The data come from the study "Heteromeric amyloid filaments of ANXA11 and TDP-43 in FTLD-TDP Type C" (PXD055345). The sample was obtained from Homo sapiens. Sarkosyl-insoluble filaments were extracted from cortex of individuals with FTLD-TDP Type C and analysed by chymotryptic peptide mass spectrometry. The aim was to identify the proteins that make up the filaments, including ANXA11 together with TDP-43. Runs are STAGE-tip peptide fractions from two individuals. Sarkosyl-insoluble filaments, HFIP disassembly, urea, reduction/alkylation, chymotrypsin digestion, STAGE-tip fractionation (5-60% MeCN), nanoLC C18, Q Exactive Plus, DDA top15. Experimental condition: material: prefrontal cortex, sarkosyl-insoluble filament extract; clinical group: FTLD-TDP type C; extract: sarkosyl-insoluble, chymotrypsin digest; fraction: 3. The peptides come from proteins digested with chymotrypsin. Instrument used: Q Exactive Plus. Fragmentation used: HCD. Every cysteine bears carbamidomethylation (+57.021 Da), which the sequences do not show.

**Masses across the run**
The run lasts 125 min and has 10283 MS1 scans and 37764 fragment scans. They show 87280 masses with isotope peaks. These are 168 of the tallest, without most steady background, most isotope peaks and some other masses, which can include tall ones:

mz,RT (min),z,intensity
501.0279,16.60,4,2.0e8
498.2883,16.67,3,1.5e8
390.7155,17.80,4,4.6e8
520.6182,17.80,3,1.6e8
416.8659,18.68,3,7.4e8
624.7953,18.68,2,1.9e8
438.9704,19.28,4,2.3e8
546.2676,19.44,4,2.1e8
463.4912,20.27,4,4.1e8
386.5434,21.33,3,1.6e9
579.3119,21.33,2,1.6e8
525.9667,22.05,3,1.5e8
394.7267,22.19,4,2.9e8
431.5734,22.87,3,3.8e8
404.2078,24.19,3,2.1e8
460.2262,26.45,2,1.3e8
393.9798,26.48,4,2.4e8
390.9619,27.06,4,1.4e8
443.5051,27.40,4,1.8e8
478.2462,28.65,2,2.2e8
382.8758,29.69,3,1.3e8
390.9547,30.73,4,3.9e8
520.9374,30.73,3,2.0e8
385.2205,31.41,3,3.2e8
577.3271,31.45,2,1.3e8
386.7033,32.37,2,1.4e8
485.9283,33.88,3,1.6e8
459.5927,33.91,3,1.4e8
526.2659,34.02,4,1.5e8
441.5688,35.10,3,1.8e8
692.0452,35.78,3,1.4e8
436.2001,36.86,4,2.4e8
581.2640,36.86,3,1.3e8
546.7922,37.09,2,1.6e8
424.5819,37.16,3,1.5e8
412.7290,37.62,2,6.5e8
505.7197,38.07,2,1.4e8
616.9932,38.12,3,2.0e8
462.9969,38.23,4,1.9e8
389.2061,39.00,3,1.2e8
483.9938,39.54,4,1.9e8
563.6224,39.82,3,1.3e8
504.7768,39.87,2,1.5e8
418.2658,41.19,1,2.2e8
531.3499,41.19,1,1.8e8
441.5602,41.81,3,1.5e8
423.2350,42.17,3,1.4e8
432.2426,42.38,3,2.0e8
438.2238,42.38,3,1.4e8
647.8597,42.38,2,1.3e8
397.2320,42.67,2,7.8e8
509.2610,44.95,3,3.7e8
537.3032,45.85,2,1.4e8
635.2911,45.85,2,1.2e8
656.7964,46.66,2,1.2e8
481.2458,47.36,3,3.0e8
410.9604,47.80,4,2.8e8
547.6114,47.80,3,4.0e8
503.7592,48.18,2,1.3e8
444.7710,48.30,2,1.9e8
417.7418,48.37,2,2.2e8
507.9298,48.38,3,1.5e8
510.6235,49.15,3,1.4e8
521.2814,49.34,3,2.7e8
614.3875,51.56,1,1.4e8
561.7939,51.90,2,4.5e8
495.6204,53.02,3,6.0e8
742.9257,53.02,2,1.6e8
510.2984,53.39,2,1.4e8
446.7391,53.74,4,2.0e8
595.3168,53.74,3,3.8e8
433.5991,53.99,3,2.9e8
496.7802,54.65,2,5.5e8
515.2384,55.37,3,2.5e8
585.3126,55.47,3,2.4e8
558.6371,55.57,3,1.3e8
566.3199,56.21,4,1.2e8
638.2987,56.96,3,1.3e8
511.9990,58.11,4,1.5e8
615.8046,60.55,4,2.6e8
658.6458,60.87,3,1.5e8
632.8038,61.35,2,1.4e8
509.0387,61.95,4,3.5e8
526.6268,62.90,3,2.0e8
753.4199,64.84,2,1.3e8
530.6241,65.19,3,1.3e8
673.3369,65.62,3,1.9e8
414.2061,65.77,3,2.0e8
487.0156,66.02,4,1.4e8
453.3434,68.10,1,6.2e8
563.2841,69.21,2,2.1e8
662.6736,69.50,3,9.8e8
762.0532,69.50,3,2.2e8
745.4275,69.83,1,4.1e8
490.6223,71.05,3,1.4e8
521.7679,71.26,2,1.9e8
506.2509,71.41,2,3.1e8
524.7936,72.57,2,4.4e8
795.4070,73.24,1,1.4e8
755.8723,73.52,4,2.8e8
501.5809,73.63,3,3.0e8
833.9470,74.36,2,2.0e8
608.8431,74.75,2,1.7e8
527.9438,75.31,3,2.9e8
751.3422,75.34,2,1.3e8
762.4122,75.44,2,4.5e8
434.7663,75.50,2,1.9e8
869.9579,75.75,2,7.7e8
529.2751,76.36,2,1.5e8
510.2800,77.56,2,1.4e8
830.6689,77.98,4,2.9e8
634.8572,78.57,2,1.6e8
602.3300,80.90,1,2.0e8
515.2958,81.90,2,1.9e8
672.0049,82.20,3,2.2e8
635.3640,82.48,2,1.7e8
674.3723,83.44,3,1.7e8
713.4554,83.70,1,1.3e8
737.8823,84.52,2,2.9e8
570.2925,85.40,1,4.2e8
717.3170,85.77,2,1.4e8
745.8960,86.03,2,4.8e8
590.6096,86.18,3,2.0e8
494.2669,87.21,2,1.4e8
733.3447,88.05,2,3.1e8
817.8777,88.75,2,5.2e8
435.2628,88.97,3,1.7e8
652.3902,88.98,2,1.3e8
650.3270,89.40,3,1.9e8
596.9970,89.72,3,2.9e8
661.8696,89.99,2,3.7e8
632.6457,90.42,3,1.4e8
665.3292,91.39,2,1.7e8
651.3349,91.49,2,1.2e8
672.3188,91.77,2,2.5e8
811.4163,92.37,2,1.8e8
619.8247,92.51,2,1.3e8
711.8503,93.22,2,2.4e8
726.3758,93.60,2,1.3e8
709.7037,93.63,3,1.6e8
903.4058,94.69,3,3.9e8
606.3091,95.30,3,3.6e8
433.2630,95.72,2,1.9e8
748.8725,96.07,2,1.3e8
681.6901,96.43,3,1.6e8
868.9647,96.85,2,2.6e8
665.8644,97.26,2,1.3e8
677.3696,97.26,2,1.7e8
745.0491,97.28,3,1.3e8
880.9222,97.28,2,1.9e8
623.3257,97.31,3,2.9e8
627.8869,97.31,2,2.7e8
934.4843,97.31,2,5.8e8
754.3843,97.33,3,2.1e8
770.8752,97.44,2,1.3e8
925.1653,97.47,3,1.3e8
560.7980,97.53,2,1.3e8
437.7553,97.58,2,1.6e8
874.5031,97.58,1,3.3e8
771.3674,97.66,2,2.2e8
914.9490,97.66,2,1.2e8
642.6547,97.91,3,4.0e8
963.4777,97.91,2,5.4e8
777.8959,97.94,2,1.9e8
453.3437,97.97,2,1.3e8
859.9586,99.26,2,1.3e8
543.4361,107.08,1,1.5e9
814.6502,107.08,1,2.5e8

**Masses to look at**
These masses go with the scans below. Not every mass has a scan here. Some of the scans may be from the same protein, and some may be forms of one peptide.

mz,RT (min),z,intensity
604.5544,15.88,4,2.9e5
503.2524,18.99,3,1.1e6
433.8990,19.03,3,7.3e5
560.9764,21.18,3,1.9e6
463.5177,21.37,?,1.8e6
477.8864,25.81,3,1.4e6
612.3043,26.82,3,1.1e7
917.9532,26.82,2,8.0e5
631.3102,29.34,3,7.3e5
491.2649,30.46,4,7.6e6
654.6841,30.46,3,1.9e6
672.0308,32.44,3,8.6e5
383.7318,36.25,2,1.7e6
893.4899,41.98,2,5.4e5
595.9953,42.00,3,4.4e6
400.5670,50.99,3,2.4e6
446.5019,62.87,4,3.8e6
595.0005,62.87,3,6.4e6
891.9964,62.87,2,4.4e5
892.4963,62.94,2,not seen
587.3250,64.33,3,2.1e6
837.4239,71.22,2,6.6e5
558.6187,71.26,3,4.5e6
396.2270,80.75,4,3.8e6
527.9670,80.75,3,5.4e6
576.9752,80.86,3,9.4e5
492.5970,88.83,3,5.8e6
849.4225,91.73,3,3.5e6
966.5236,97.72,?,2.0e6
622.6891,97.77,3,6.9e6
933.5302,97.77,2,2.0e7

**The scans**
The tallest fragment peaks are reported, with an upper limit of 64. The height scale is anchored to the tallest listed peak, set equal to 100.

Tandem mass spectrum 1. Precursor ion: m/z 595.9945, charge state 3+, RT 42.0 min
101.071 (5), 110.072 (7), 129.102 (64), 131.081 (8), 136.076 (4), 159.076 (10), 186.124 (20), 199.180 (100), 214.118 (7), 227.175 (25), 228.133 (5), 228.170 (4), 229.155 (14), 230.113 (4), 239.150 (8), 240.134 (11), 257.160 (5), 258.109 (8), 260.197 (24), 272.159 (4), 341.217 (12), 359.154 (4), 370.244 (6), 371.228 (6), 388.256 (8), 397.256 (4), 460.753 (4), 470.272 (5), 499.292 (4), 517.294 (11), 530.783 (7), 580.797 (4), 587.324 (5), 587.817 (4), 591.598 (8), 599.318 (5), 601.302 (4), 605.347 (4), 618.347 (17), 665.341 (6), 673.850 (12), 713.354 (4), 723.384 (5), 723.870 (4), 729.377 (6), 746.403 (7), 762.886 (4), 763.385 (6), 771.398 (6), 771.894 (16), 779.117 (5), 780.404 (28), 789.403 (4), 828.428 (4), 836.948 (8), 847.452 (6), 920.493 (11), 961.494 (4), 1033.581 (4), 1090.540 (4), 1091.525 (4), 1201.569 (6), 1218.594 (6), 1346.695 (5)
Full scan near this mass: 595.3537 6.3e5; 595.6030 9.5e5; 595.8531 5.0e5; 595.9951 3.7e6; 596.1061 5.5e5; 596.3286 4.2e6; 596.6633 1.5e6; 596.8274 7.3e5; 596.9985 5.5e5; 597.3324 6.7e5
Assigned peaks: 260.197 y2 +KL, 388.256 y3 +Q, 517.294 y4 +E, 618.347 y5 +T, 746.403 y6 +Q, 847.452 y7 +T, 961.494 y8 +N, 1090.540 y9 +E, 1218.594 y10 +Q, 1346.695 y11 +K, 673.850 y11^2+, 723.384 y12^2+ +V, 780.404 y13^2+ +N, 836.948 y14^2+ +I, 227.175 b2 +LI, 341.217 b3 +N, 470.272 b8^2+, 370.244 y3-H2O, 371.228 y3-NH3, 499.292 y4-H2O, 729.377 y6-NH3, 1201.569 y10-NH3, 665.341 y11-NH3^2+, 771.398 y13-H2O^2+, 771.894 y13-NH3^2+, 828.428 y14-NH3^2+, 199.180 a2, 186.124 int NV-CO, 214.118 int NV, 228.133 int IN, 228.170 int VK, 230.113 int TQ, 257.160 int KQ, 258.109 int QE, 359.154 int QTE, 101.071 immonium Q
Sequence: LINVKQENTQTEQKL
Reliability: 99%

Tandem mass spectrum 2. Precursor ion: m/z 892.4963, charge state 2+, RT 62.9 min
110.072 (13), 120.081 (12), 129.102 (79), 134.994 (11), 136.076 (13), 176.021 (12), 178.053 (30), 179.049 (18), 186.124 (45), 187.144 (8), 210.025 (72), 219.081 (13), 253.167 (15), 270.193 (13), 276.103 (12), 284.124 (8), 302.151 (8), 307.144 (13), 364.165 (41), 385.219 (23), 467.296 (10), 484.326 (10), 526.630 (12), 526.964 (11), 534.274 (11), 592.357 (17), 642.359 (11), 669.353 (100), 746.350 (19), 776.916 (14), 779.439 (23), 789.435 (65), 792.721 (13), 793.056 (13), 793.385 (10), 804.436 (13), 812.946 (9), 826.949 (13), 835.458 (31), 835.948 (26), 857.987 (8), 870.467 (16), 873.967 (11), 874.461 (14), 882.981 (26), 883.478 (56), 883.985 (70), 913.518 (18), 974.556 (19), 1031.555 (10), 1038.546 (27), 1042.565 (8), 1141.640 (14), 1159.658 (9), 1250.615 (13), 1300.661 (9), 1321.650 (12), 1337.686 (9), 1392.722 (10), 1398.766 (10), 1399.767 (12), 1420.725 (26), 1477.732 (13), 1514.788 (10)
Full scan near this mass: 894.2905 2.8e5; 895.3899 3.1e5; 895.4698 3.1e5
Assigned peaks: 484.326 y4, 913.518 y9, 1042.565 y10 +E, 1141.640 y11 +V, 1398.766 y13 +KE, 835.458 y15^2+ +RD, 270.193 b2 +IR, 385.219 b3 +D, 642.359 b5 +KE, 870.467 b7 +VE, 776.916 b14^2+, 467.296 y4-NH3, 826.949 y15-NH3^2+, 253.167 b2-NH3, 882.981 parent-H2O^2+, 883.478 parent-NH3^2+, 120.081 immonium F, 883.985 parent-NH3^2+ iso1, 1399.767 y13 iso1
Sequence: IRDKEVEFGGPAPRVL as its M+1 isotope
Reliability: 99%

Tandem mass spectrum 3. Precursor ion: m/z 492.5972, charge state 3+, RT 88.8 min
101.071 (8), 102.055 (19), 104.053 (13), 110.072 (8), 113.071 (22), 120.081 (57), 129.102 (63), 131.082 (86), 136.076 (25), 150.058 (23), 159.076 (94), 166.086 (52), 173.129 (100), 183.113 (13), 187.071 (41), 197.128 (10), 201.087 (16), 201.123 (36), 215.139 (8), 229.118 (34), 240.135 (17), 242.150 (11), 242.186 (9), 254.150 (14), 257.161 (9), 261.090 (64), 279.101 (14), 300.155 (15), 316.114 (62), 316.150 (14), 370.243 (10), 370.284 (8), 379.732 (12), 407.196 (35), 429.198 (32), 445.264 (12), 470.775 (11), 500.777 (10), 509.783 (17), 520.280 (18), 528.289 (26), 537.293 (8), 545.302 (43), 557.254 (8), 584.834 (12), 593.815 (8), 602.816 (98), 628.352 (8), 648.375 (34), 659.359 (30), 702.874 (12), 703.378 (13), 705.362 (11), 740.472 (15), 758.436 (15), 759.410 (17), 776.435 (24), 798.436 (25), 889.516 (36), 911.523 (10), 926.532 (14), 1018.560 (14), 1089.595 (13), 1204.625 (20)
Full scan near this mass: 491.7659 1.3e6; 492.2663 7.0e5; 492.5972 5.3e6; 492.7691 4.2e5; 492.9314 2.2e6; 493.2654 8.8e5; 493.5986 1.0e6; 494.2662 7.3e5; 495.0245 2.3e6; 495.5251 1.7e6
Assigned peaks: 150.058 y1 +M, 279.101 y2 +E, 407.196 y3 +K, 520.280 y4 +L, 648.375 y5 +K, 776.435 y6 +Q, 889.516 y7 +L, 445.264 y7^2+, 1018.560 y8 +E, 509.783 y8^2+, 1089.595 y9 +A, 545.302 y9^2+, 1204.625 y10 +D, 602.816 y10^2+, 659.359 y11^2+ +I, 702.874 y12^2+ +S, 159.076 b2 +AS, 261.090 y2-H2O, 759.410 y6-NH3, 500.777 y8-H2O^2+, 593.815 y10-H2O^2+, 254.150 b3-H2O, 131.082 a2, 173.129 int SI-CO, 183.113 int SI-H2O, 187.071 int DA, 201.087 int AE, 201.123 int SI, 229.118 int ID, 242.150 int LQ, 242.186 int KL, 257.161 int QK, 300.155 int IDA, 316.114 int DAE, 316.150 int SID, 370.243 int LQK, 370.284 int KLK, 429.198 int IDAE, 101.071 immonium Q, 102.055 immonium E, 104.053 immonium M, 703.378 y12^2+ iso1
Sequence: ASIDAELQKLKEM
Reliability: 99%

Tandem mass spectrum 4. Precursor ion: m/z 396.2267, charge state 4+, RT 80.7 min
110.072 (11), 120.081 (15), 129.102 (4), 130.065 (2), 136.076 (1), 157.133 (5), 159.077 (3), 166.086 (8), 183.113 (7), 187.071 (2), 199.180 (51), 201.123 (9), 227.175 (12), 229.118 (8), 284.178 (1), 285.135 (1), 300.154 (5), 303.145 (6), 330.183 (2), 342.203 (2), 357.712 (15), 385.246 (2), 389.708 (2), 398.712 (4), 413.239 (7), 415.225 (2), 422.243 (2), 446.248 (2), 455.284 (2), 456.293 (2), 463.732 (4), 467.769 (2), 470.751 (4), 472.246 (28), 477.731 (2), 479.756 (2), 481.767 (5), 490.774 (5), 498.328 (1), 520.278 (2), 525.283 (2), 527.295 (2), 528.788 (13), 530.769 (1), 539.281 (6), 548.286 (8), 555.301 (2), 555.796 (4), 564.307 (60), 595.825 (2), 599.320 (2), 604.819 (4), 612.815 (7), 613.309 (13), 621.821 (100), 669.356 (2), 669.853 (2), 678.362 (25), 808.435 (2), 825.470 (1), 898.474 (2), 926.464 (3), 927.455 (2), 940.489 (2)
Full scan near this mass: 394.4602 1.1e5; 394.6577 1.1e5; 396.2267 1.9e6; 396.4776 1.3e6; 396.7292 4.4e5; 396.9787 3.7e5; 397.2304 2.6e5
Assigned peaks: 166.086 y1 +F, 303.145 y2 +H, 357.712 y5^2+ +RVR, 415.225 y6^2+ +D, 472.246 y7^2+ +N, 528.788 y8^2+ +I, 564.307 y9^2+ +A, 621.821 y10^2+ +D, 678.362 y11^2+ +L, 227.175 b2 +II, 455.284 b4 +LD, 285.135 y2-H2O, 926.464 y7-NH3, 463.732 y7-NH3^2+, 520.278 y8-NH3^2+, 555.301 y9-H2O^2+, 555.796 y9-NH3^2+, 612.815 y10-H2O^2+, 613.309 y10-NH3^2+, 669.356 y11-H2O^2+, 669.853 y11-NH3^2+, 199.180 a2, 159.077 int DA-CO, 187.071 int DA, 201.123 int LD-CO, 229.118 int LD, 300.154 int LDA, 342.203 int ILD, 413.239 int ILDA, 110.072 immonium H, 120.081 immonium F
Sequence: IILDAINDRVRHF
Reliability: 99%

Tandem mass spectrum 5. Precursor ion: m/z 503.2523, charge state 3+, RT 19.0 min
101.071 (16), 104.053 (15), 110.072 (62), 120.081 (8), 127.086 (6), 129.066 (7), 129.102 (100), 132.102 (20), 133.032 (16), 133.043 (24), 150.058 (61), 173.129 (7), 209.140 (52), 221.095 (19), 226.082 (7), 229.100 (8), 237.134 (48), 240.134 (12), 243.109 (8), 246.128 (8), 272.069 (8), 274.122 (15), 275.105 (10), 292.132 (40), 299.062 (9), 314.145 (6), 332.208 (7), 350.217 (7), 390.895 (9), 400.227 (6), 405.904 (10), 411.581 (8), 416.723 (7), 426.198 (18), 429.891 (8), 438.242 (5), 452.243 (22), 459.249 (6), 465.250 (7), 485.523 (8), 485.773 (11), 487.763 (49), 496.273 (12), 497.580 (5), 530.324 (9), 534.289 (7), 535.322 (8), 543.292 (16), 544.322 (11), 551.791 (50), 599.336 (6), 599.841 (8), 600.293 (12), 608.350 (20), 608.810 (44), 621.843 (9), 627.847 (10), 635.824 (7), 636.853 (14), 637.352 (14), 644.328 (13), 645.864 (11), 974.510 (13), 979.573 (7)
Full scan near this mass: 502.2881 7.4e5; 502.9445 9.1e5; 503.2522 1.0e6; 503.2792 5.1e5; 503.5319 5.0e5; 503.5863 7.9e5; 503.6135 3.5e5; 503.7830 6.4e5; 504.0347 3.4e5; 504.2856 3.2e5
Assigned peaks: 150.058 y1 +M, 221.095 y2 +A, 292.132 y3 +A, 416.723 b7^2+, 452.243 b8^2+ +A, 974.510 b9 +A, 487.763 b9^2+, 551.791 b10^2+ +Q, 608.810 b11^2+ +N, 644.328 b12^2+ +A, 274.122 y3-H2O, 459.249 b4-H2O, 600.293 b11-NH3^2+, 635.824 b12-NH3^2+, 497.580 parent-NH3^3+, 314.145 int AQN, 101.071 immonium Q, 104.053 immonium M, 110.072 immonium H
Sequence: KNPHVQQAAQNAAM
Reliability: 99%

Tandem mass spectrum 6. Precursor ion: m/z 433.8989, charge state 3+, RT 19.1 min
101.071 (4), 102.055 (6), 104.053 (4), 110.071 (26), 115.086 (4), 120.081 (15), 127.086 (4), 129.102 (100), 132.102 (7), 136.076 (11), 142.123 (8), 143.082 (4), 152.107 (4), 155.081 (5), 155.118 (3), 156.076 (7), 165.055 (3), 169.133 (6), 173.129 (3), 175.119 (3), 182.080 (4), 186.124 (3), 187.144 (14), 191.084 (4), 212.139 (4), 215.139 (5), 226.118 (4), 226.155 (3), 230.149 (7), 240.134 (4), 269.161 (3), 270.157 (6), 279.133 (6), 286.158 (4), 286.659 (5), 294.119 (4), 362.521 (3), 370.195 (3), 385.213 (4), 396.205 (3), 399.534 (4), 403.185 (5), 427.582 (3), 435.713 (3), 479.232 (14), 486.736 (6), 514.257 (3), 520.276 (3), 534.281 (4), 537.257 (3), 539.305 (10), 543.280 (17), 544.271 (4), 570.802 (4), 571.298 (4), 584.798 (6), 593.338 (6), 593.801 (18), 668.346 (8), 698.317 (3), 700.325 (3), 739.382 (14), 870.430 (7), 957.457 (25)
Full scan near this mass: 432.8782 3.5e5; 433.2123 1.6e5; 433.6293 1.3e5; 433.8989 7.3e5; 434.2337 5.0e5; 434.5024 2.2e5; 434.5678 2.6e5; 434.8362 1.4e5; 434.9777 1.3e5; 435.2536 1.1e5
Assigned peaks: 132.102 y1 +L, 269.161 y2 +H, 539.305 y4 +NR, 270.157 y4^2+, 668.346 y5 +E, 739.382 y6 +A, 370.195 y6^2+, 870.430 y7 +M, 435.713 y7^2+, 957.457 y8 +S, 479.232 y8^2+, 543.280 y9^2+ +K, 362.521 y9^3+, 593.801 y10^2+ +T, 396.205 y10^3+, 215.139 b2 +LT, 584.798 b10^2+, 187.144 a2, 102.055 immonium E, 104.053 immonium M, 110.071 immonium H
Sequence: LTKSMAENRHL
Reliability: 99%

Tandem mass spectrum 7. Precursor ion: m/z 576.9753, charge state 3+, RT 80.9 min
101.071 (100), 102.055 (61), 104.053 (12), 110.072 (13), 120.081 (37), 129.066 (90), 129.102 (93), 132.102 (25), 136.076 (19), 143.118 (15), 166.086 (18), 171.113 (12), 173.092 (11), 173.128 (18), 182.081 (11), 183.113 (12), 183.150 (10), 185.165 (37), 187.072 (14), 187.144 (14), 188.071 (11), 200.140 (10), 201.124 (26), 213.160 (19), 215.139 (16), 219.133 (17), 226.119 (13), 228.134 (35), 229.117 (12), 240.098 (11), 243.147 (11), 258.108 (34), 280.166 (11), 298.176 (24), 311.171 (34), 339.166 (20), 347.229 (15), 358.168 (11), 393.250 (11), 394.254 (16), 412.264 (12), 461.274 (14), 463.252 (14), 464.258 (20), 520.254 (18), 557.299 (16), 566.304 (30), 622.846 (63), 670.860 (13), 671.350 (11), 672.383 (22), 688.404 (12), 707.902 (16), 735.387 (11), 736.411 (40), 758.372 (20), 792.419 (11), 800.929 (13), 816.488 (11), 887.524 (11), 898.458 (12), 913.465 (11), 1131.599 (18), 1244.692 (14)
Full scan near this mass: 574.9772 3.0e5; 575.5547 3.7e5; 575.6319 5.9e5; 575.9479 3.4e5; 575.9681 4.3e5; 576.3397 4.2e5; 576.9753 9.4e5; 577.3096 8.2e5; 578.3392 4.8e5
Assigned peaks: 132.102 y1 +L, 219.133 y2 +S, 347.229 y3 +K, 461.274 y4 +N, 688.404 y6 +NI, 816.488 y7 +K, 887.524 y8 +A, 1131.599 y10 +DE, 566.304 y10^2+, 1244.692 y11 +L, 622.846 y11^2+, 672.383 y12^2+ +V, 707.902 y13^2+ +A, 736.411 y14^2+ +G, 800.929 y15^2+ +E, 129.066 b2 +GA, 258.108 b3 +E, 201.124 y2-H2O, 557.299 y10-H2O^2+, 792.419 y15-NH3^2+, 240.098 b3-H2O, 101.071 a2, 143.118 int AV-CO, 171.113 int AV, 185.165 int VL-CO, 187.072 int EG, 200.140 int AK, 213.160 int VL, 228.134 int NI, 229.117 int LD, 243.147 int KN, 102.055 immonium E
Sequence: GAEGAVLDEAKNINKSL
Reliability: 99%

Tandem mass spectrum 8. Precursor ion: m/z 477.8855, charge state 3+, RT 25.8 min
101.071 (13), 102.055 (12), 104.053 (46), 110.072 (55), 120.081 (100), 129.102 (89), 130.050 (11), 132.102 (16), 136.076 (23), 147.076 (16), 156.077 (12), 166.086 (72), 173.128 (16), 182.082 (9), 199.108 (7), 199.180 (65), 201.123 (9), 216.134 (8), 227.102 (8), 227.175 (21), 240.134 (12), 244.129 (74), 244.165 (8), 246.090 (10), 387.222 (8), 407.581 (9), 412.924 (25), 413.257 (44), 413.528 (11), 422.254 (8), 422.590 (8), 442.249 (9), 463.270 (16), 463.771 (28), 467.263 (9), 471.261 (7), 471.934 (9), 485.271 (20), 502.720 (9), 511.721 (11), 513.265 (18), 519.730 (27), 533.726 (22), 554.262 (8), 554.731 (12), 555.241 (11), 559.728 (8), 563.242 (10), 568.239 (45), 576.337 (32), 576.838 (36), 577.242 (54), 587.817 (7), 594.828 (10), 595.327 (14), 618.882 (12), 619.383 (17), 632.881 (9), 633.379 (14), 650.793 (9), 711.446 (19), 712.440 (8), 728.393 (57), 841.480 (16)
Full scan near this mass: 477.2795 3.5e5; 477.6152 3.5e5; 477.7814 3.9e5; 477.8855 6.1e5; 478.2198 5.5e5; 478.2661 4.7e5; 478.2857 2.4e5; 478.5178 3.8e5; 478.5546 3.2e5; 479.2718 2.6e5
Assigned peaks: 166.086 y1 +F, 246.090 b2 +MN, 533.726 b9^2+, 577.242 b10^2+ +S, 568.239 b10-H2O^2+, 102.055 immonium E, 104.053 immonium M, 110.072 immonium H, 120.081 immonium F
Sequence: MNEHSSRSHSIF
Reliability: 85%
Alternative assignments: anything else (confidence 15%)

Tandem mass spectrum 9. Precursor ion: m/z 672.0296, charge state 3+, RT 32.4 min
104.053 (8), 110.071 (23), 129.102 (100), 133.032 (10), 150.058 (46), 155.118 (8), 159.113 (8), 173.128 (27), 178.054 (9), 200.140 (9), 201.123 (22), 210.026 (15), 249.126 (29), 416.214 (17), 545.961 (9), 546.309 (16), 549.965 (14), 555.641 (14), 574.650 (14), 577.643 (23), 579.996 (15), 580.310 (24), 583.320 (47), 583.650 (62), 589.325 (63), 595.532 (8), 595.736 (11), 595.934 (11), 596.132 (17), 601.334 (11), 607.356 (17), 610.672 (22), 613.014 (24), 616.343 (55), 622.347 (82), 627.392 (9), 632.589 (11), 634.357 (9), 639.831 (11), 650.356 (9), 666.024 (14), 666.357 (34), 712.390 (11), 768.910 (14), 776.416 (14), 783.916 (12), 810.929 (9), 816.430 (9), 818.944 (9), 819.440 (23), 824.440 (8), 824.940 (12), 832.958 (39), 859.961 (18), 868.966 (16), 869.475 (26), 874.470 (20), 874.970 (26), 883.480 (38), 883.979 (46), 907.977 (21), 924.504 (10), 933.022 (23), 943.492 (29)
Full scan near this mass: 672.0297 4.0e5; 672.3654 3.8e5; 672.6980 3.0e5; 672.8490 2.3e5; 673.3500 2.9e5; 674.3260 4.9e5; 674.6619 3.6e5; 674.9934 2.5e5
Assigned peaks: 150.058 y1 +M, 249.126 y2 +V, 907.977 y15^2+, 943.492 y16^2+ +A, 200.140 b2 +KA, 416.214 b4 +TD, 776.416 b13^2+, 832.958 b14^2+ +L, 883.480 b15^2+ +T, 933.022 b16^2+ +V, 824.440 y7-H2O, 634.357 b11-H2O^2+, 874.470 b15-H2O^2+, 874.970 b15-NH3^2+, 924.504 b16-NH3^2+, 666.024 parent-H2O^3+, 666.357 parent-NH3^3+, 104.053 immonium M, 110.071 immonium H, 883.979 b15^2+ iso1
Sequence: KATDQEKSRKLHELTVM
Reliability: 90%

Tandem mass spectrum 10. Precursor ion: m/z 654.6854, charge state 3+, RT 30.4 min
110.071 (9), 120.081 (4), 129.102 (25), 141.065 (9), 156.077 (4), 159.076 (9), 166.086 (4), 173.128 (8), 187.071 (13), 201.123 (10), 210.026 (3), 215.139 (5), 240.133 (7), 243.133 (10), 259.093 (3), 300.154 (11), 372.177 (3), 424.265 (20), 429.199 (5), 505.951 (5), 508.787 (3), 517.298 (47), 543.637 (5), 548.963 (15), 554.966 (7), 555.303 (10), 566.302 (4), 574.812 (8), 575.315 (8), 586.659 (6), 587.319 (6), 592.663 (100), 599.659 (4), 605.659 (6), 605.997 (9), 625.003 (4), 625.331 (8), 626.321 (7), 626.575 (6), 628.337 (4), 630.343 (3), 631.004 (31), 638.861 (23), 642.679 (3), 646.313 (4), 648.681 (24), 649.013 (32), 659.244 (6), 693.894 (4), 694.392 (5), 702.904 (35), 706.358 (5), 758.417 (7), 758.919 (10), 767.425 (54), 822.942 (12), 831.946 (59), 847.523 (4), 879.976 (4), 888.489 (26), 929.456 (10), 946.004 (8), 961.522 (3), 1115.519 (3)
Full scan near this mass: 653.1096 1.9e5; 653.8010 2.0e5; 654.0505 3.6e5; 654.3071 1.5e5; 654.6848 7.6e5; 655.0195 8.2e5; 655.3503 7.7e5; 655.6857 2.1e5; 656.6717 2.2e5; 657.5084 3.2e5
Assigned peaks: 166.086 y1 +F, 847.523 y7, 424.265 y7^2+, 517.298 y9^2+ +AD, 574.812 y10^2+ +D, 638.861 y11^2+ +K, 702.904 y12^2+ +K, 767.425 y13^2+ +E, 831.946 y14^2+ +E, 554.966 y14^3+, 888.489 y15^2+ +L, 592.663 y15^3+, 946.004 y16^2+ +D, 631.004 y16^3+, 187.071 b2 +AD, 300.154 b3 +L, 429.199 b4 +E, 929.456 b8, 1115.519 b10 +AD, 508.787 y9-NH3^2+, 566.302 y10-NH3^2+, 630.343 y11-NH3^2+, 693.894 y12-H2O^2+, 694.392 y12-NH3^2+, 758.417 y13-H2O^2+, 758.919 y13-NH3^2+, 822.942 y14-H2O^2+, 879.976 y15-NH3^2+, 159.076 a2, 648.681 parent-H2O^3+, 649.013 parent-NH3^3+, 215.139 int LE-CO, 243.133 int LE, 259.093 int EE, 372.177 int LEE, 120.081 immonium F, 555.303 y14^3+ iso1, 575.315 y10^2+ iso1
Sequence: ADLEEKKDADRKRAIGF
Reliability: 99%

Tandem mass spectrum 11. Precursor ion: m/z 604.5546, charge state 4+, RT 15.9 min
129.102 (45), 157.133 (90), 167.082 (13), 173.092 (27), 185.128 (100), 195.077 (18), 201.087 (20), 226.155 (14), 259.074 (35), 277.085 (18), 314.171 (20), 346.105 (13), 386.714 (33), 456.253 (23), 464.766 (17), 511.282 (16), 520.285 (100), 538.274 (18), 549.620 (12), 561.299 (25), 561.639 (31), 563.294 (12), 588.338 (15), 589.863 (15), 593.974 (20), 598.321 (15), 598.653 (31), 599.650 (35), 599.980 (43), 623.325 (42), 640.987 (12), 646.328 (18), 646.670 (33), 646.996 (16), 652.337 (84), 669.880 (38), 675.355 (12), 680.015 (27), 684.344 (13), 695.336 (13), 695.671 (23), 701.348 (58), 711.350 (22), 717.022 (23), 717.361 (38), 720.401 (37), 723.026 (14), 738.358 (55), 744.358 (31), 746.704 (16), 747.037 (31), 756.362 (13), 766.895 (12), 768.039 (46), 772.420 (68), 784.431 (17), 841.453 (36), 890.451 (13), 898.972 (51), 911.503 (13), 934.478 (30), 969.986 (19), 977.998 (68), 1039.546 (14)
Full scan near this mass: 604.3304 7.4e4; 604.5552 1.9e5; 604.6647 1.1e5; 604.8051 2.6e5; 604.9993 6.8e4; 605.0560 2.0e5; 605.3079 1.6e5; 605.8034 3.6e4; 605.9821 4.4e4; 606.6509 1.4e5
Assigned peaks: 589.863 y10^2+, 669.880 y11^2+ +C, 720.401 y12^2+ +T, 784.431 y13^2+ +Q, 841.453 y14^2+ +N, 561.299 y14^3+, 898.972 y15^2+ +D, 599.650 y15^3+, 934.478 y16^2+ +A, 623.325 y16^3+, 977.998 y17^2+ +S, 652.337 y17^3+, 701.348 y18^3+ +M(ox), 744.358 y19^3+ +E, 768.039 y20^3+ +A, 185.128 b2 +LA, 314.171 b3 +E, 890.451 y15-NH3^2+, 157.133 a2, 173.092 int AE-CO, 201.087 int AE, 259.074 int EM(ox)-H2O, 277.085 int EM(ox), 561.639 y14^3+ iso1, 599.980 y15^3+ iso1
Sequence: LAEM(ox)SADNQTCGKRNIHGRKL
Reliability: 99%

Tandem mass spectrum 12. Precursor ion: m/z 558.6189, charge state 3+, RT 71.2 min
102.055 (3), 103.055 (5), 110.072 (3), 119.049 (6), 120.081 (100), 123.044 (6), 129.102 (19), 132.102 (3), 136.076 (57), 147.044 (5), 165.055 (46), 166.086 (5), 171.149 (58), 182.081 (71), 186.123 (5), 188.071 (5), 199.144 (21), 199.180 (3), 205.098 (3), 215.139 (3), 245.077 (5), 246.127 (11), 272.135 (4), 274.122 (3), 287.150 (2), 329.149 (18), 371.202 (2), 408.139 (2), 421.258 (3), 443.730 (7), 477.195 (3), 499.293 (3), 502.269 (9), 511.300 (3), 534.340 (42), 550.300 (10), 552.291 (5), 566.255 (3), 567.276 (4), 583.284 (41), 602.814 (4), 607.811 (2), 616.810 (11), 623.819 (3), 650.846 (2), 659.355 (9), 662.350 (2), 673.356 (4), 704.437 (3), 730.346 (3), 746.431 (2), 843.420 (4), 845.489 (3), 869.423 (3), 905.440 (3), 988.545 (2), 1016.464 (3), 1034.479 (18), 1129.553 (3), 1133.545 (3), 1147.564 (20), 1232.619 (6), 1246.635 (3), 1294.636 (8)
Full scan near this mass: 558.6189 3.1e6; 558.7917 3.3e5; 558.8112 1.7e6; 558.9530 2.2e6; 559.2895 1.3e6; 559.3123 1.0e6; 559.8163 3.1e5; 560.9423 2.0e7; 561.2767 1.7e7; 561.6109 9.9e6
Assigned peaks: 182.081 y1 +Y, 329.149 y2 +F, 199.144 b2 +VV, 499.293 b5 +GKD, 988.545 b9, 552.291 b10^2+ +D, 1232.619 b11 +E, 616.810 b11^2+, 673.356 b12^2+ +I, 607.811 b11-H2O^2+, 171.149 a2, 186.123 int GK, 245.077 int DE, 408.139 int YDE, 477.195 int PTYD, 102.055 immonium E, 120.081 immonium F, 136.076 immonium Y
Sequence: VVGKDKPTYDEIFY
Reliability: 99%

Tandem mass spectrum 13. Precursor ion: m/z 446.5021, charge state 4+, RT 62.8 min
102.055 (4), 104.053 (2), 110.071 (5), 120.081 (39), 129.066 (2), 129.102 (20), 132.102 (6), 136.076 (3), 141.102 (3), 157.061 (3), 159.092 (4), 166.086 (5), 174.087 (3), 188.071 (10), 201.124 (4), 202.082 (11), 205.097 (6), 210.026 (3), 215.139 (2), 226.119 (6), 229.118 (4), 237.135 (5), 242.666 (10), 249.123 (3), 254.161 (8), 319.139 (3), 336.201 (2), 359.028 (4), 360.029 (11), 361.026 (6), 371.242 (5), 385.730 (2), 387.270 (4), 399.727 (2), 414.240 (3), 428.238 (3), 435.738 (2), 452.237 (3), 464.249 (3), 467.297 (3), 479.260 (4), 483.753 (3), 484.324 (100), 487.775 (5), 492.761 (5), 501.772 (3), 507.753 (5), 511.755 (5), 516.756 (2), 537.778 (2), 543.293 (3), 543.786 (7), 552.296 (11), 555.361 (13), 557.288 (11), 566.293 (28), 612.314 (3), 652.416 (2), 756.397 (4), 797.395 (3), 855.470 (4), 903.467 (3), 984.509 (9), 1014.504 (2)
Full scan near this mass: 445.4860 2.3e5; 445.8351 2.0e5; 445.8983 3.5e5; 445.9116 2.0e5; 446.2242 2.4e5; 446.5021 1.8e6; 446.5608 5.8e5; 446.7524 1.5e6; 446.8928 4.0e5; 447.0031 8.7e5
Assigned peaks: 132.102 y1 +L, 387.270 y3 +RV, 484.324 y4 +P, 242.666 y4^2+, 555.361 y5 +A, 652.416 y6 +P, 435.738 b7^2+, 537.778 b9^2+ +FG, 566.293 b10^2+ +G, 467.297 y4-NH3, 557.288 b10-H2O^2+, 201.124 int EV-CO, 205.097 int FG, 226.119 int GPA, 229.118 int EV, 254.161 int PR, 102.055 immonium E, 120.081 immonium F
Sequence: IRDKEVEFGGPAPRVL
Reliability: 90%

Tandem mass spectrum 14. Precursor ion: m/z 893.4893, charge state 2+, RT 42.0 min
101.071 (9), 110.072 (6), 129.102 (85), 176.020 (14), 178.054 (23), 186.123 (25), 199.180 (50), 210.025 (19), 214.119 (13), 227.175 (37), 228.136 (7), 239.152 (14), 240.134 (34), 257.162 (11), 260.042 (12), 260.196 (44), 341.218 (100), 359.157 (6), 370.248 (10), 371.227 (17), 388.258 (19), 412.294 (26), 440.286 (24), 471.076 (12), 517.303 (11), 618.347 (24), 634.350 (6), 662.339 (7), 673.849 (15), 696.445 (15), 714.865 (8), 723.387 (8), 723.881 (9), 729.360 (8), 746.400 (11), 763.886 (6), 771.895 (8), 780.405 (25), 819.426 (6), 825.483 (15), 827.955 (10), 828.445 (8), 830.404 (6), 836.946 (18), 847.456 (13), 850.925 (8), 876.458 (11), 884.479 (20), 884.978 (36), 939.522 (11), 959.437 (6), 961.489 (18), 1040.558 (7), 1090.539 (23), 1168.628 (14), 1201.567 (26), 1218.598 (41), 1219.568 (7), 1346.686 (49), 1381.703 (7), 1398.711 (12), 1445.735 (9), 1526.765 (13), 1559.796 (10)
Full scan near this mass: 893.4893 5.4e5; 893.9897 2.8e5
The same neutral mass as scan 1, at another charge and at about the same time. Shared peaks include that scan's y8, y9, y10, y11, y11^2+, y12^2+, y13^2+ and y14^2+.
Assigned peaks: 260.196 y2 +KL, 388.258 y3 +Q, 517.303 y4 +E, 618.347 y5 +T, 746.400 y6 +Q, 847.456 y7 +T, 961.489 y8 +N, 1090.539 y9 +E, 1218.598 y10 +Q, 1346.686 y11 +K, 673.849 y11^2+, 1445.735 y12 +V, 723.387 y12^2+, 1559.796 y13 +N, 780.405 y13^2+, 836.946 y14^2+ +I, 227.175 b2 +LI, 341.218 b3 +N, 440.286 b4 +V, 696.445 b6 +KQ, 825.483 b7 +E, 939.522 b8 +N, 1040.558 b9 +T, 1168.628 b10 +Q, 1398.711 b12 +TE, 1526.765 b13 +Q, 763.886 b13^2+, 827.955 b14^2+ +K, 371.227 y3-NH3, 1201.567 y10-NH3, 714.865 y12-NH3^2+, 771.895 y13-NH3^2+, 828.445 y14-NH3^2+, 1381.703 b12-NH3, 819.426 b14-NH3^2+, 199.180 a2, 412.294 a4, 884.479 parent-H2O^2+, 884.978 parent-NH3^2+, 186.123 int NV-CO, 214.119 int NV, 228.136 int IN, 257.162 int KQ, 359.157 int QTE, 101.071 immonium Q
Sequence: LINVKQENTQTEQKL
Reliability: 99%

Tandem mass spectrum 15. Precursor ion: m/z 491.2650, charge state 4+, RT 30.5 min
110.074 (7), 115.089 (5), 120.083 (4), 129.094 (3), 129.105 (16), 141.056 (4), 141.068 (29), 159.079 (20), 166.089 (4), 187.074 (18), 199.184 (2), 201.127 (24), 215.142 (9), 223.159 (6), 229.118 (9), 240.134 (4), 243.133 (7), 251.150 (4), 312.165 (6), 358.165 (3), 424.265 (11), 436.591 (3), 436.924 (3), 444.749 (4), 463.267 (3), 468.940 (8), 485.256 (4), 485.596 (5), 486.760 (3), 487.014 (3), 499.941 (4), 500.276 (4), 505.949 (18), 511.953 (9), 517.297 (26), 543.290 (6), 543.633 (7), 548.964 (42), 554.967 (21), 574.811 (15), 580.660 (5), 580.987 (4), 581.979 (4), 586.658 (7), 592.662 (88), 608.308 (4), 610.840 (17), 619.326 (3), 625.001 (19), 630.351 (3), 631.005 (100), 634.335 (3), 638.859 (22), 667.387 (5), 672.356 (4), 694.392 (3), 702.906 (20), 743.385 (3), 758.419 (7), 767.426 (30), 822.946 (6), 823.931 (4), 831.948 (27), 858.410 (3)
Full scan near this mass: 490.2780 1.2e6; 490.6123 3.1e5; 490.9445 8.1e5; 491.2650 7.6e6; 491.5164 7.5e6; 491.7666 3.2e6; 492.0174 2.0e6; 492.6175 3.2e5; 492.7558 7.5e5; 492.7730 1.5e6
Same neutral mass as scan 10, at another charge and at about the same time. Recurring here: scan 10's y10^2+, y11^2+, y12^2+, y13^2+, y14^2+, y14^3+, y15^3+ and y16^3+.
Assigned peaks: 424.265 y7^2+, 517.297 y9^2+ +AD, 574.811 y10^2+ +D, 638.859 y11^2+ +K, 702.906 y12^2+ +K, 468.940 y12^3+, 767.426 y13^2+ +E, 511.953 y13^3+, 831.948 y14^2+ +E, 554.967 y14^3+, 592.662 y15^3+ +L, 444.749 y15^4+, 631.005 y16^3+ +D, 630.351 y11-NH3^2+, 694.392 y12-NH3^2+, 758.419 y13-H2O^2+, 822.946 y14-H2O^2+, 486.760 parent-H2O^4+, 229.118 int DL, 243.133 int LE, 487.014 parent-H2O^4+ iso1
Sequence: ADLEEKKDADRKRAIGF
Reliability: 99%

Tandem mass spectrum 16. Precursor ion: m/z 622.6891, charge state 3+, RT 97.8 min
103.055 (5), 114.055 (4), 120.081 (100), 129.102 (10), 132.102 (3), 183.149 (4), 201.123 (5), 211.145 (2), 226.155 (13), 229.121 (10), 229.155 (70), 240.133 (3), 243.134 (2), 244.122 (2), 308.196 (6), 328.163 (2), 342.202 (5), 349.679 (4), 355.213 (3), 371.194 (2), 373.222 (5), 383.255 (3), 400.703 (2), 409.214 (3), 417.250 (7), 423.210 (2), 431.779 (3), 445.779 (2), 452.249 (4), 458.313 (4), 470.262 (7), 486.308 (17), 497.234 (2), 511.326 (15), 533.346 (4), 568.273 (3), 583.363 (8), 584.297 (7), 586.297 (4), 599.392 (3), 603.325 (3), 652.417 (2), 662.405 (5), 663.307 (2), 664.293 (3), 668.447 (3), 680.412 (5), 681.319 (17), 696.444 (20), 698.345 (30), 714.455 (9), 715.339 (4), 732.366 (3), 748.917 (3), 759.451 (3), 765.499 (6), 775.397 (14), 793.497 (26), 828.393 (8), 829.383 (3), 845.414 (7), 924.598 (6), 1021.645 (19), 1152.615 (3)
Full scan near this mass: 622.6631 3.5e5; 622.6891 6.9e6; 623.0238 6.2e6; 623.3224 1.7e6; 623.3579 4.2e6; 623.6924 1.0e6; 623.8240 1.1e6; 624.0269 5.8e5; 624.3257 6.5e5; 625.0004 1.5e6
Assigned peaks: 132.102 y1 +L, 229.155 y2 +P, 714.455 y6, 924.598 y8 +PL, 1021.645 y9 +P, 511.326 y9^2+, 114.055 b1 +(ac)-A, 371.194 b3 +EK, 470.262 b4 +V, 584.297 b5 +N, 698.345 b6 +N, 349.679 b6^2+, 845.414 b7 +F, 423.210 b7^2+, 1152.615 b10 +PPL, 211.145 y2-H2O, 452.249 b4-H2O, 681.319 b6-NH3, 828.393 b7-NH3, 226.155 int PK, 308.196 int PPL, 328.163 int VNN, 373.222 int PKF, 486.308 int LPKF, 533.346 int PPLPK, 583.363 int PLPKF, 680.412 int PPLPKF, 696.444 int PLPKFI, 120.081 immonium F
Sequence: (ac)-AEKVNNFPPLPKFIPL
Reliability: 99%

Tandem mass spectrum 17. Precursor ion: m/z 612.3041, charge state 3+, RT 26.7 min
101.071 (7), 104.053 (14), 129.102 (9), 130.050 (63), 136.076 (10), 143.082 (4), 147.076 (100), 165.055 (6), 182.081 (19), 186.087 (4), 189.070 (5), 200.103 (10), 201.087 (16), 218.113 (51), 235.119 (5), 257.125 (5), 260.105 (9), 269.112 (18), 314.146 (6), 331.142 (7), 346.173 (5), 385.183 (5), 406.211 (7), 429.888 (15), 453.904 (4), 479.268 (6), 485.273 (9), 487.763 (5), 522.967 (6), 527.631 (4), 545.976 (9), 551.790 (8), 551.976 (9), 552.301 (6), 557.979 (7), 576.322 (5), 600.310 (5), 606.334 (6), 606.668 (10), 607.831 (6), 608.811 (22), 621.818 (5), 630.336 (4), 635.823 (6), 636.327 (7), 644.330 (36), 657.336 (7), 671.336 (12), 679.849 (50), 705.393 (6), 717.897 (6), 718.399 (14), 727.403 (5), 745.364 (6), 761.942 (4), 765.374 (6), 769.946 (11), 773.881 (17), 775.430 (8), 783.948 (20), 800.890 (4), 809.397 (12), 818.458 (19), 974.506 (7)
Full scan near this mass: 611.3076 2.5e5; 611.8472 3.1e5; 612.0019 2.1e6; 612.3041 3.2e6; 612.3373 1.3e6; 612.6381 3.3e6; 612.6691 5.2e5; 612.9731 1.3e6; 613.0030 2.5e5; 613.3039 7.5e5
Against scan 5, the neutral mass is about 327.16 Da heavier. The peaks in common include scan 5's b9, b9^2+, b10^2+, b11^2+ and b12^2+.
Assigned peaks: 147.076 y1 +Q, 218.113 y2 +A, 346.173 y4 +GA, 576.322 b5, 974.506 b9, 487.763 b9^2+, 551.790 b10^2+ +Q, 608.811 b11^2+ +N, 644.330 b12^2+ +A, 679.849 b13^2+ +A, 745.364 b14^2+ +M, 773.881 b15^2+ +G, 809.397 b16^2+ +A, 130.050 y1-NH3, 200.103 y2-H2O, 201.087 y2-NH3, 635.823 b12-NH3^2+, 671.336 b13-NH3^2+, 800.890 b16-NH3^2+, 143.082 int AA, 186.087 int NA, 189.070 int MG, 235.119 int PH, 257.125 int QQ, 260.105 int AMG, 314.146 int AQN, 331.142 int AAMG, 385.183 int AAQN, 101.071 immonium Q, 104.053 immonium M, 636.327 b12-NH3^2+ iso1
Sequence: KNPHVQQAAQNAAMGAAQ
Reliability: 99%

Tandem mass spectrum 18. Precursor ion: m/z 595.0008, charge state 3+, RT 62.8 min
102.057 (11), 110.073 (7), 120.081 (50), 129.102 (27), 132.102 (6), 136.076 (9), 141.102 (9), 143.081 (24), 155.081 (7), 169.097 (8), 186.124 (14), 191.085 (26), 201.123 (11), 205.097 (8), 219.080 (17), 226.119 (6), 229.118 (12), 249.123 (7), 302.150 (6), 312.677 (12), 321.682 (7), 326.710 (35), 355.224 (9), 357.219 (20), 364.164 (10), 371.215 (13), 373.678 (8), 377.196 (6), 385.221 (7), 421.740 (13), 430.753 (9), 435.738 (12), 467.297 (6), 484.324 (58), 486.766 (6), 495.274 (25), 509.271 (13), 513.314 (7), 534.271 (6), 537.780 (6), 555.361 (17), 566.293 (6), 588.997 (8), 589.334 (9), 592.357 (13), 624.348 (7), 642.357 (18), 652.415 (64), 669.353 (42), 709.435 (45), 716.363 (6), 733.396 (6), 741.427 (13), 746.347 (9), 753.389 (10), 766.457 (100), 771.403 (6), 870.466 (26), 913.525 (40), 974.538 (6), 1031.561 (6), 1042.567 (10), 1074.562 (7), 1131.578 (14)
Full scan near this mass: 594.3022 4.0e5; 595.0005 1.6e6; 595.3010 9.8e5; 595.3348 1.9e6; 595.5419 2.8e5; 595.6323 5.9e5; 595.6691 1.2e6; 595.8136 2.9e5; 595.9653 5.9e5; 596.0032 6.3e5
The same neutral mass as scan 13, at another charge and at about the same time. The peaks in common include scan 13's b7^2+, b9^2+, b10^2+, y1, y4, y5 and y6.
Assigned peaks: 132.102 y1 +L, 484.324 y4 +PRV, 555.361 y5 +A, 652.415 y6 +P, 326.710 y6^2+, 709.435 y7 +G, 355.224 y7^2+, 766.457 y8 +G, 913.525 y9 +F, 1042.567 y10 +E, 385.221 b3 +IRD, 513.314 b4 +K, 642.357 b5 +E, 321.682 b5^2+, 741.427 b6 +V, 371.215 b6^2+, 870.466 b7 +E, 435.738 b7^2+, 509.271 b8^2+ +F, 1074.562 b9 +G, 537.780 b9^2+, 1131.578 b10 +G, 566.293 b10^2+, 467.297 y4-NH3, 624.348 b5-H2O, 312.677 b5-H2O^2+, 588.997 parent-H2O^3+, 141.102 int PA-CO, 155.081 int GP, 169.097 int PA, 201.123 int EV-CO, 205.097 int FG, 226.119 int GPA, 229.118 int EV, 120.081 immonium F, 589.334 parent-H2O^3+ iso1
Sequence: IRDKEVEFGGPAPRVL
Reliability: 99%

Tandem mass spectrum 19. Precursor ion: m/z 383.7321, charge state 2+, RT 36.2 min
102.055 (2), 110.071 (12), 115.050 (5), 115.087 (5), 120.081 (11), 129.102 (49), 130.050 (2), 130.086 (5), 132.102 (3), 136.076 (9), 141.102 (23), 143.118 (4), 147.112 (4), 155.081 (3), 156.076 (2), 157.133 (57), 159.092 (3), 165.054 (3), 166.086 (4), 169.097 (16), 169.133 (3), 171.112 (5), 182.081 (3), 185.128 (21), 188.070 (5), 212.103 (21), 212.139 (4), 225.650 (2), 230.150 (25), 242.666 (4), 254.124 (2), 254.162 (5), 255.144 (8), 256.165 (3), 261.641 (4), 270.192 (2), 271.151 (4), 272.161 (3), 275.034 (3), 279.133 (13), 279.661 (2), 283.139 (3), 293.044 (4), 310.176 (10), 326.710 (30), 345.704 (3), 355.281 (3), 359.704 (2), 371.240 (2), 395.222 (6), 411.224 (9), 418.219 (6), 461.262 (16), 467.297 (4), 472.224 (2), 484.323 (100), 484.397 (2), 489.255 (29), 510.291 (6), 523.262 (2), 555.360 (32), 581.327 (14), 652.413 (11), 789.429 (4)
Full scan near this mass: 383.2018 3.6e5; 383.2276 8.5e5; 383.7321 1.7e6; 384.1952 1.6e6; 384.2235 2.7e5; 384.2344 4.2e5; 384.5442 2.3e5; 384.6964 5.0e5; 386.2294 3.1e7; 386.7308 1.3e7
Compared with scan 13, the neutral mass is about 1016.53 Da lighter. The peaks in common include that scan's y1, y4, y4^2+, y5 and y6.
Assigned peaks: 132.102 y1 +L, 484.323 y4 +PRV, 242.666 y4^2+, 555.360 y5 +A, 652.413 y6 +P, 326.710 y6^2+, 115.050 b2 +GG, 212.103 b3 +P, 283.139 b4 +A, 467.297 y4-NH3, 255.144 a4
Sequence: GGPAPRVL
Reliability: 98%

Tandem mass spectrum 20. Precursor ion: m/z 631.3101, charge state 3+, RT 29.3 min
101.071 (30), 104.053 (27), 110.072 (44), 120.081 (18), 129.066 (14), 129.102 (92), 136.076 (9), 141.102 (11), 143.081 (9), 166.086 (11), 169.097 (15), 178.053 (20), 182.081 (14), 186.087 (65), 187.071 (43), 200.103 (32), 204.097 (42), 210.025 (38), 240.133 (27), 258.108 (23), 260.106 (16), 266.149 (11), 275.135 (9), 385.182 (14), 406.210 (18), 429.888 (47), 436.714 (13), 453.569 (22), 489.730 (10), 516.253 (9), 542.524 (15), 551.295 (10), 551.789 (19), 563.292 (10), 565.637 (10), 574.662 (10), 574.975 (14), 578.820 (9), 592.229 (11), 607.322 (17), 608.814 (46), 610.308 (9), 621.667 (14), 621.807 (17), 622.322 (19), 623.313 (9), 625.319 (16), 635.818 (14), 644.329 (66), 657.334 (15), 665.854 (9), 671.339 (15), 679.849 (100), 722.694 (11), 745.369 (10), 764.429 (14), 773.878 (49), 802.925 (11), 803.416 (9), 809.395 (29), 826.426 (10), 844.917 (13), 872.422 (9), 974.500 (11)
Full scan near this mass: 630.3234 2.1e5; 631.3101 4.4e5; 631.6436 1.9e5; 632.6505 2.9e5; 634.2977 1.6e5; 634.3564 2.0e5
Relative to scan 17, the neutral mass is about 57.02 Da heavier. The peaks in common include that scan's b10^2+, b11^2+, b12^2+, b13^2+, b14^2+, b15^2+ and b16^2+. Shifted by that mass: that scan's y1 to 204.097 (y2 here), y2 to 275.135 (y3 here).
Assigned peaks: 204.097 y2 +QG, 275.135 y3 +A, 551.789 b10^2+, 608.814 b11^2+ +N, 644.329 b12^2+ +A, 679.849 b13^2+ +A, 745.369 b14^2+ +M, 773.878 b15^2+ +G, 809.395 b16^2+ +A, 844.917 b17^2+ +A, 186.087 y2-H2O, 187.071 y2-NH3, 258.108 y3-NH3, 635.818 b12-NH3^2+, 671.339 b13-NH3^2+, 129.066 int GA, 143.081 int AA, 200.103 int QA, 260.106 int AMG, 385.182 int AAQN, 101.071 immonium Q, 104.053 immonium M, 110.072 immonium H
Sequence: KNPHVQQAAQNAAMGAAQG
Reliability: 99%

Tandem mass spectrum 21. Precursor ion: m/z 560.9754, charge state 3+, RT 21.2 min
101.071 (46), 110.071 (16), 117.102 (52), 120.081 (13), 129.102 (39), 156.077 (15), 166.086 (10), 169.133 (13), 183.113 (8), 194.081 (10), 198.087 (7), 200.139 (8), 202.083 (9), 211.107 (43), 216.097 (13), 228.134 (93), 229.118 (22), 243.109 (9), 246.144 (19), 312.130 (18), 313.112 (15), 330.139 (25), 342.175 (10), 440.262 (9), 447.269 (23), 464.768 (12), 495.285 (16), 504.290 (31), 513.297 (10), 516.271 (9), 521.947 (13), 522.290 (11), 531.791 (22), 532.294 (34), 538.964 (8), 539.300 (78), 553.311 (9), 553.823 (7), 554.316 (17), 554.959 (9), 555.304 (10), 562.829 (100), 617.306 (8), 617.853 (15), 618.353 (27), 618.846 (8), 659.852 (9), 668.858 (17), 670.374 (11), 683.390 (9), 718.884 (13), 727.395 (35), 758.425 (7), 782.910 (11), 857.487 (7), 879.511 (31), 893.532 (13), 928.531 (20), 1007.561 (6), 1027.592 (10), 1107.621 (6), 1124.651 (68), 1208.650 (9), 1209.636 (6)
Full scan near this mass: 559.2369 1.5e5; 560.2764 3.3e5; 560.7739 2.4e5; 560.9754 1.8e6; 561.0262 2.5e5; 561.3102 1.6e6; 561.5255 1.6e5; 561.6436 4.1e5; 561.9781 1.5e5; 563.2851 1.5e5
Assigned peaks: 246.144 y2 +QV, 758.425 y8, 857.487 y9 +V, 928.531 y10 +A, 464.768 y10^2+, 1027.592 y11 +V, 1124.651 y12 +P, 562.829 y12^2+, 670.374 y14^2+ +SQ, 727.395 y15^2+ +N, 228.134 b2 +VQ, 342.175 b3 +N, 229.118 y2-NH3, 1107.621 y12-NH3, 554.316 y12-NH3^2+, 718.884 y15-NH3^2+, 782.910 y16-NH3^2+, 211.107 b2-NH3, 531.791 b10-NH3^2+, 200.139 a2, 555.304 parent-NH3^3+, 198.087 int SQ-H2O, 202.083 int NS, 216.097 int SQ, 243.109 int QN, 312.130 int QNS-H2O, 330.139 int QNS, 101.071 immonium Q
Sequence: VQNSQPVAVRGGGGKQV
Reliability: 99%

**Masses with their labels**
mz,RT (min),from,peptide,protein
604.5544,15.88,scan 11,LAEM(ox)SADNQTCGKRNIHGRKL,YLPM1
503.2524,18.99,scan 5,KNPHVQQAAQNAAM,SCAMP5
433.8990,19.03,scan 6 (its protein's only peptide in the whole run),LTKSMAENRHL,TMT1B (rests on one peptide)
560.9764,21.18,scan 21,VQNSQPVAVRGGGGKQV,KIF5B
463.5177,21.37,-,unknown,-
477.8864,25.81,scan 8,MNEHSSRSHSIF,KIF5B (or a close relative)
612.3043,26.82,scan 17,KNPHVQQAAQNAAMGAAQ,SCAMP5
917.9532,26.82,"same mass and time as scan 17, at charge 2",KNPHVQQAAQNAAMGAAQ,SCAMP5
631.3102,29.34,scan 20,KNPHVQQAAQNAAMGAAQG,SCAMP5
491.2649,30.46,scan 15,ADLEEKKDADRKRAIGF,YLPM1
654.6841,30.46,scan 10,ADLEEKKDADRKRAIGF,YLPM1
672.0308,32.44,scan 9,KATDQEKSRKLHELTVM,KIF5B
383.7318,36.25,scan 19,GGPAPRVL,YLPM1 (or a close relative)
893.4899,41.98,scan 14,LINVKQENTQTEQKL,KIF5B
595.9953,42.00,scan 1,LINVKQENTQTEQKL,KIF5B
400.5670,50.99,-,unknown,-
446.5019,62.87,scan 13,IRDKEVEFGGPAPRVL,YLPM1
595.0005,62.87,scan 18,IRDKEVEFGGPAPRVL,YLPM1
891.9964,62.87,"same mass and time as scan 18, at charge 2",IRDKEVEFGGPAPRVL,YLPM1
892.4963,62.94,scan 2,IRDKEVEFGGPAPRVL as its M+1 isotope,YLPM1
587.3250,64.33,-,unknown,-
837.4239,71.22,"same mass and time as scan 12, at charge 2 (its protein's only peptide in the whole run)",VVGKDKPTYDEIFY,EHD1 (rests on one peptide)
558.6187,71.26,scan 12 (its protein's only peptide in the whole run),VVGKDKPTYDEIFY,EHD1 (rests on one peptide)
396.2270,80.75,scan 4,IILDAINDRVRHF,YLPM1
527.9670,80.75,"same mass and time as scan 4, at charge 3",IILDAINDRVRHF,YLPM1
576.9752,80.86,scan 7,GAEGAVLDEAKNINKSL,KIF5B (or a close relative)
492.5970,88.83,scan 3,ASIDAELQKLKEM,KIF5B
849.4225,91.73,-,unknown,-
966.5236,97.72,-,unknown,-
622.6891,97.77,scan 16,(ac)-AEKVNNFPPLPKFIPL,SCAMP5
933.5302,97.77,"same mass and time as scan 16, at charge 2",(ac)-AEKVNNFPPLPKFIPL,SCAMP5

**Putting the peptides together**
- Scans 1, 3, 7, 8, 9, 14 and 21: 6 peptides of Kinesin-1 heavy chain (KIF5B, P33176). These scans cover residues 197-223, 242-258, 531-543, 755-771 and 947-963 of its 963 residues. 2 of the peptides could also come from a close relative.
- Scans 2, 4, 10, 11, 13, 15, 18 and 19: 5 peptides of YLP motif-containing protein 1 (YLPM1, P49750). These scans cover residues 1854-1869, 1929-1941, 1957-1977 and 2102-2118 of its 2146 residues. 1 of the peptides could also come from a close relative.
- Scans 5, 16, 17 and 20: 4 peptides of Secretory carrier-associated membrane protein 5 (SCAMP5, Q8TAC9). These scans cover residues 2-17 and 196-214 of its 235 residues.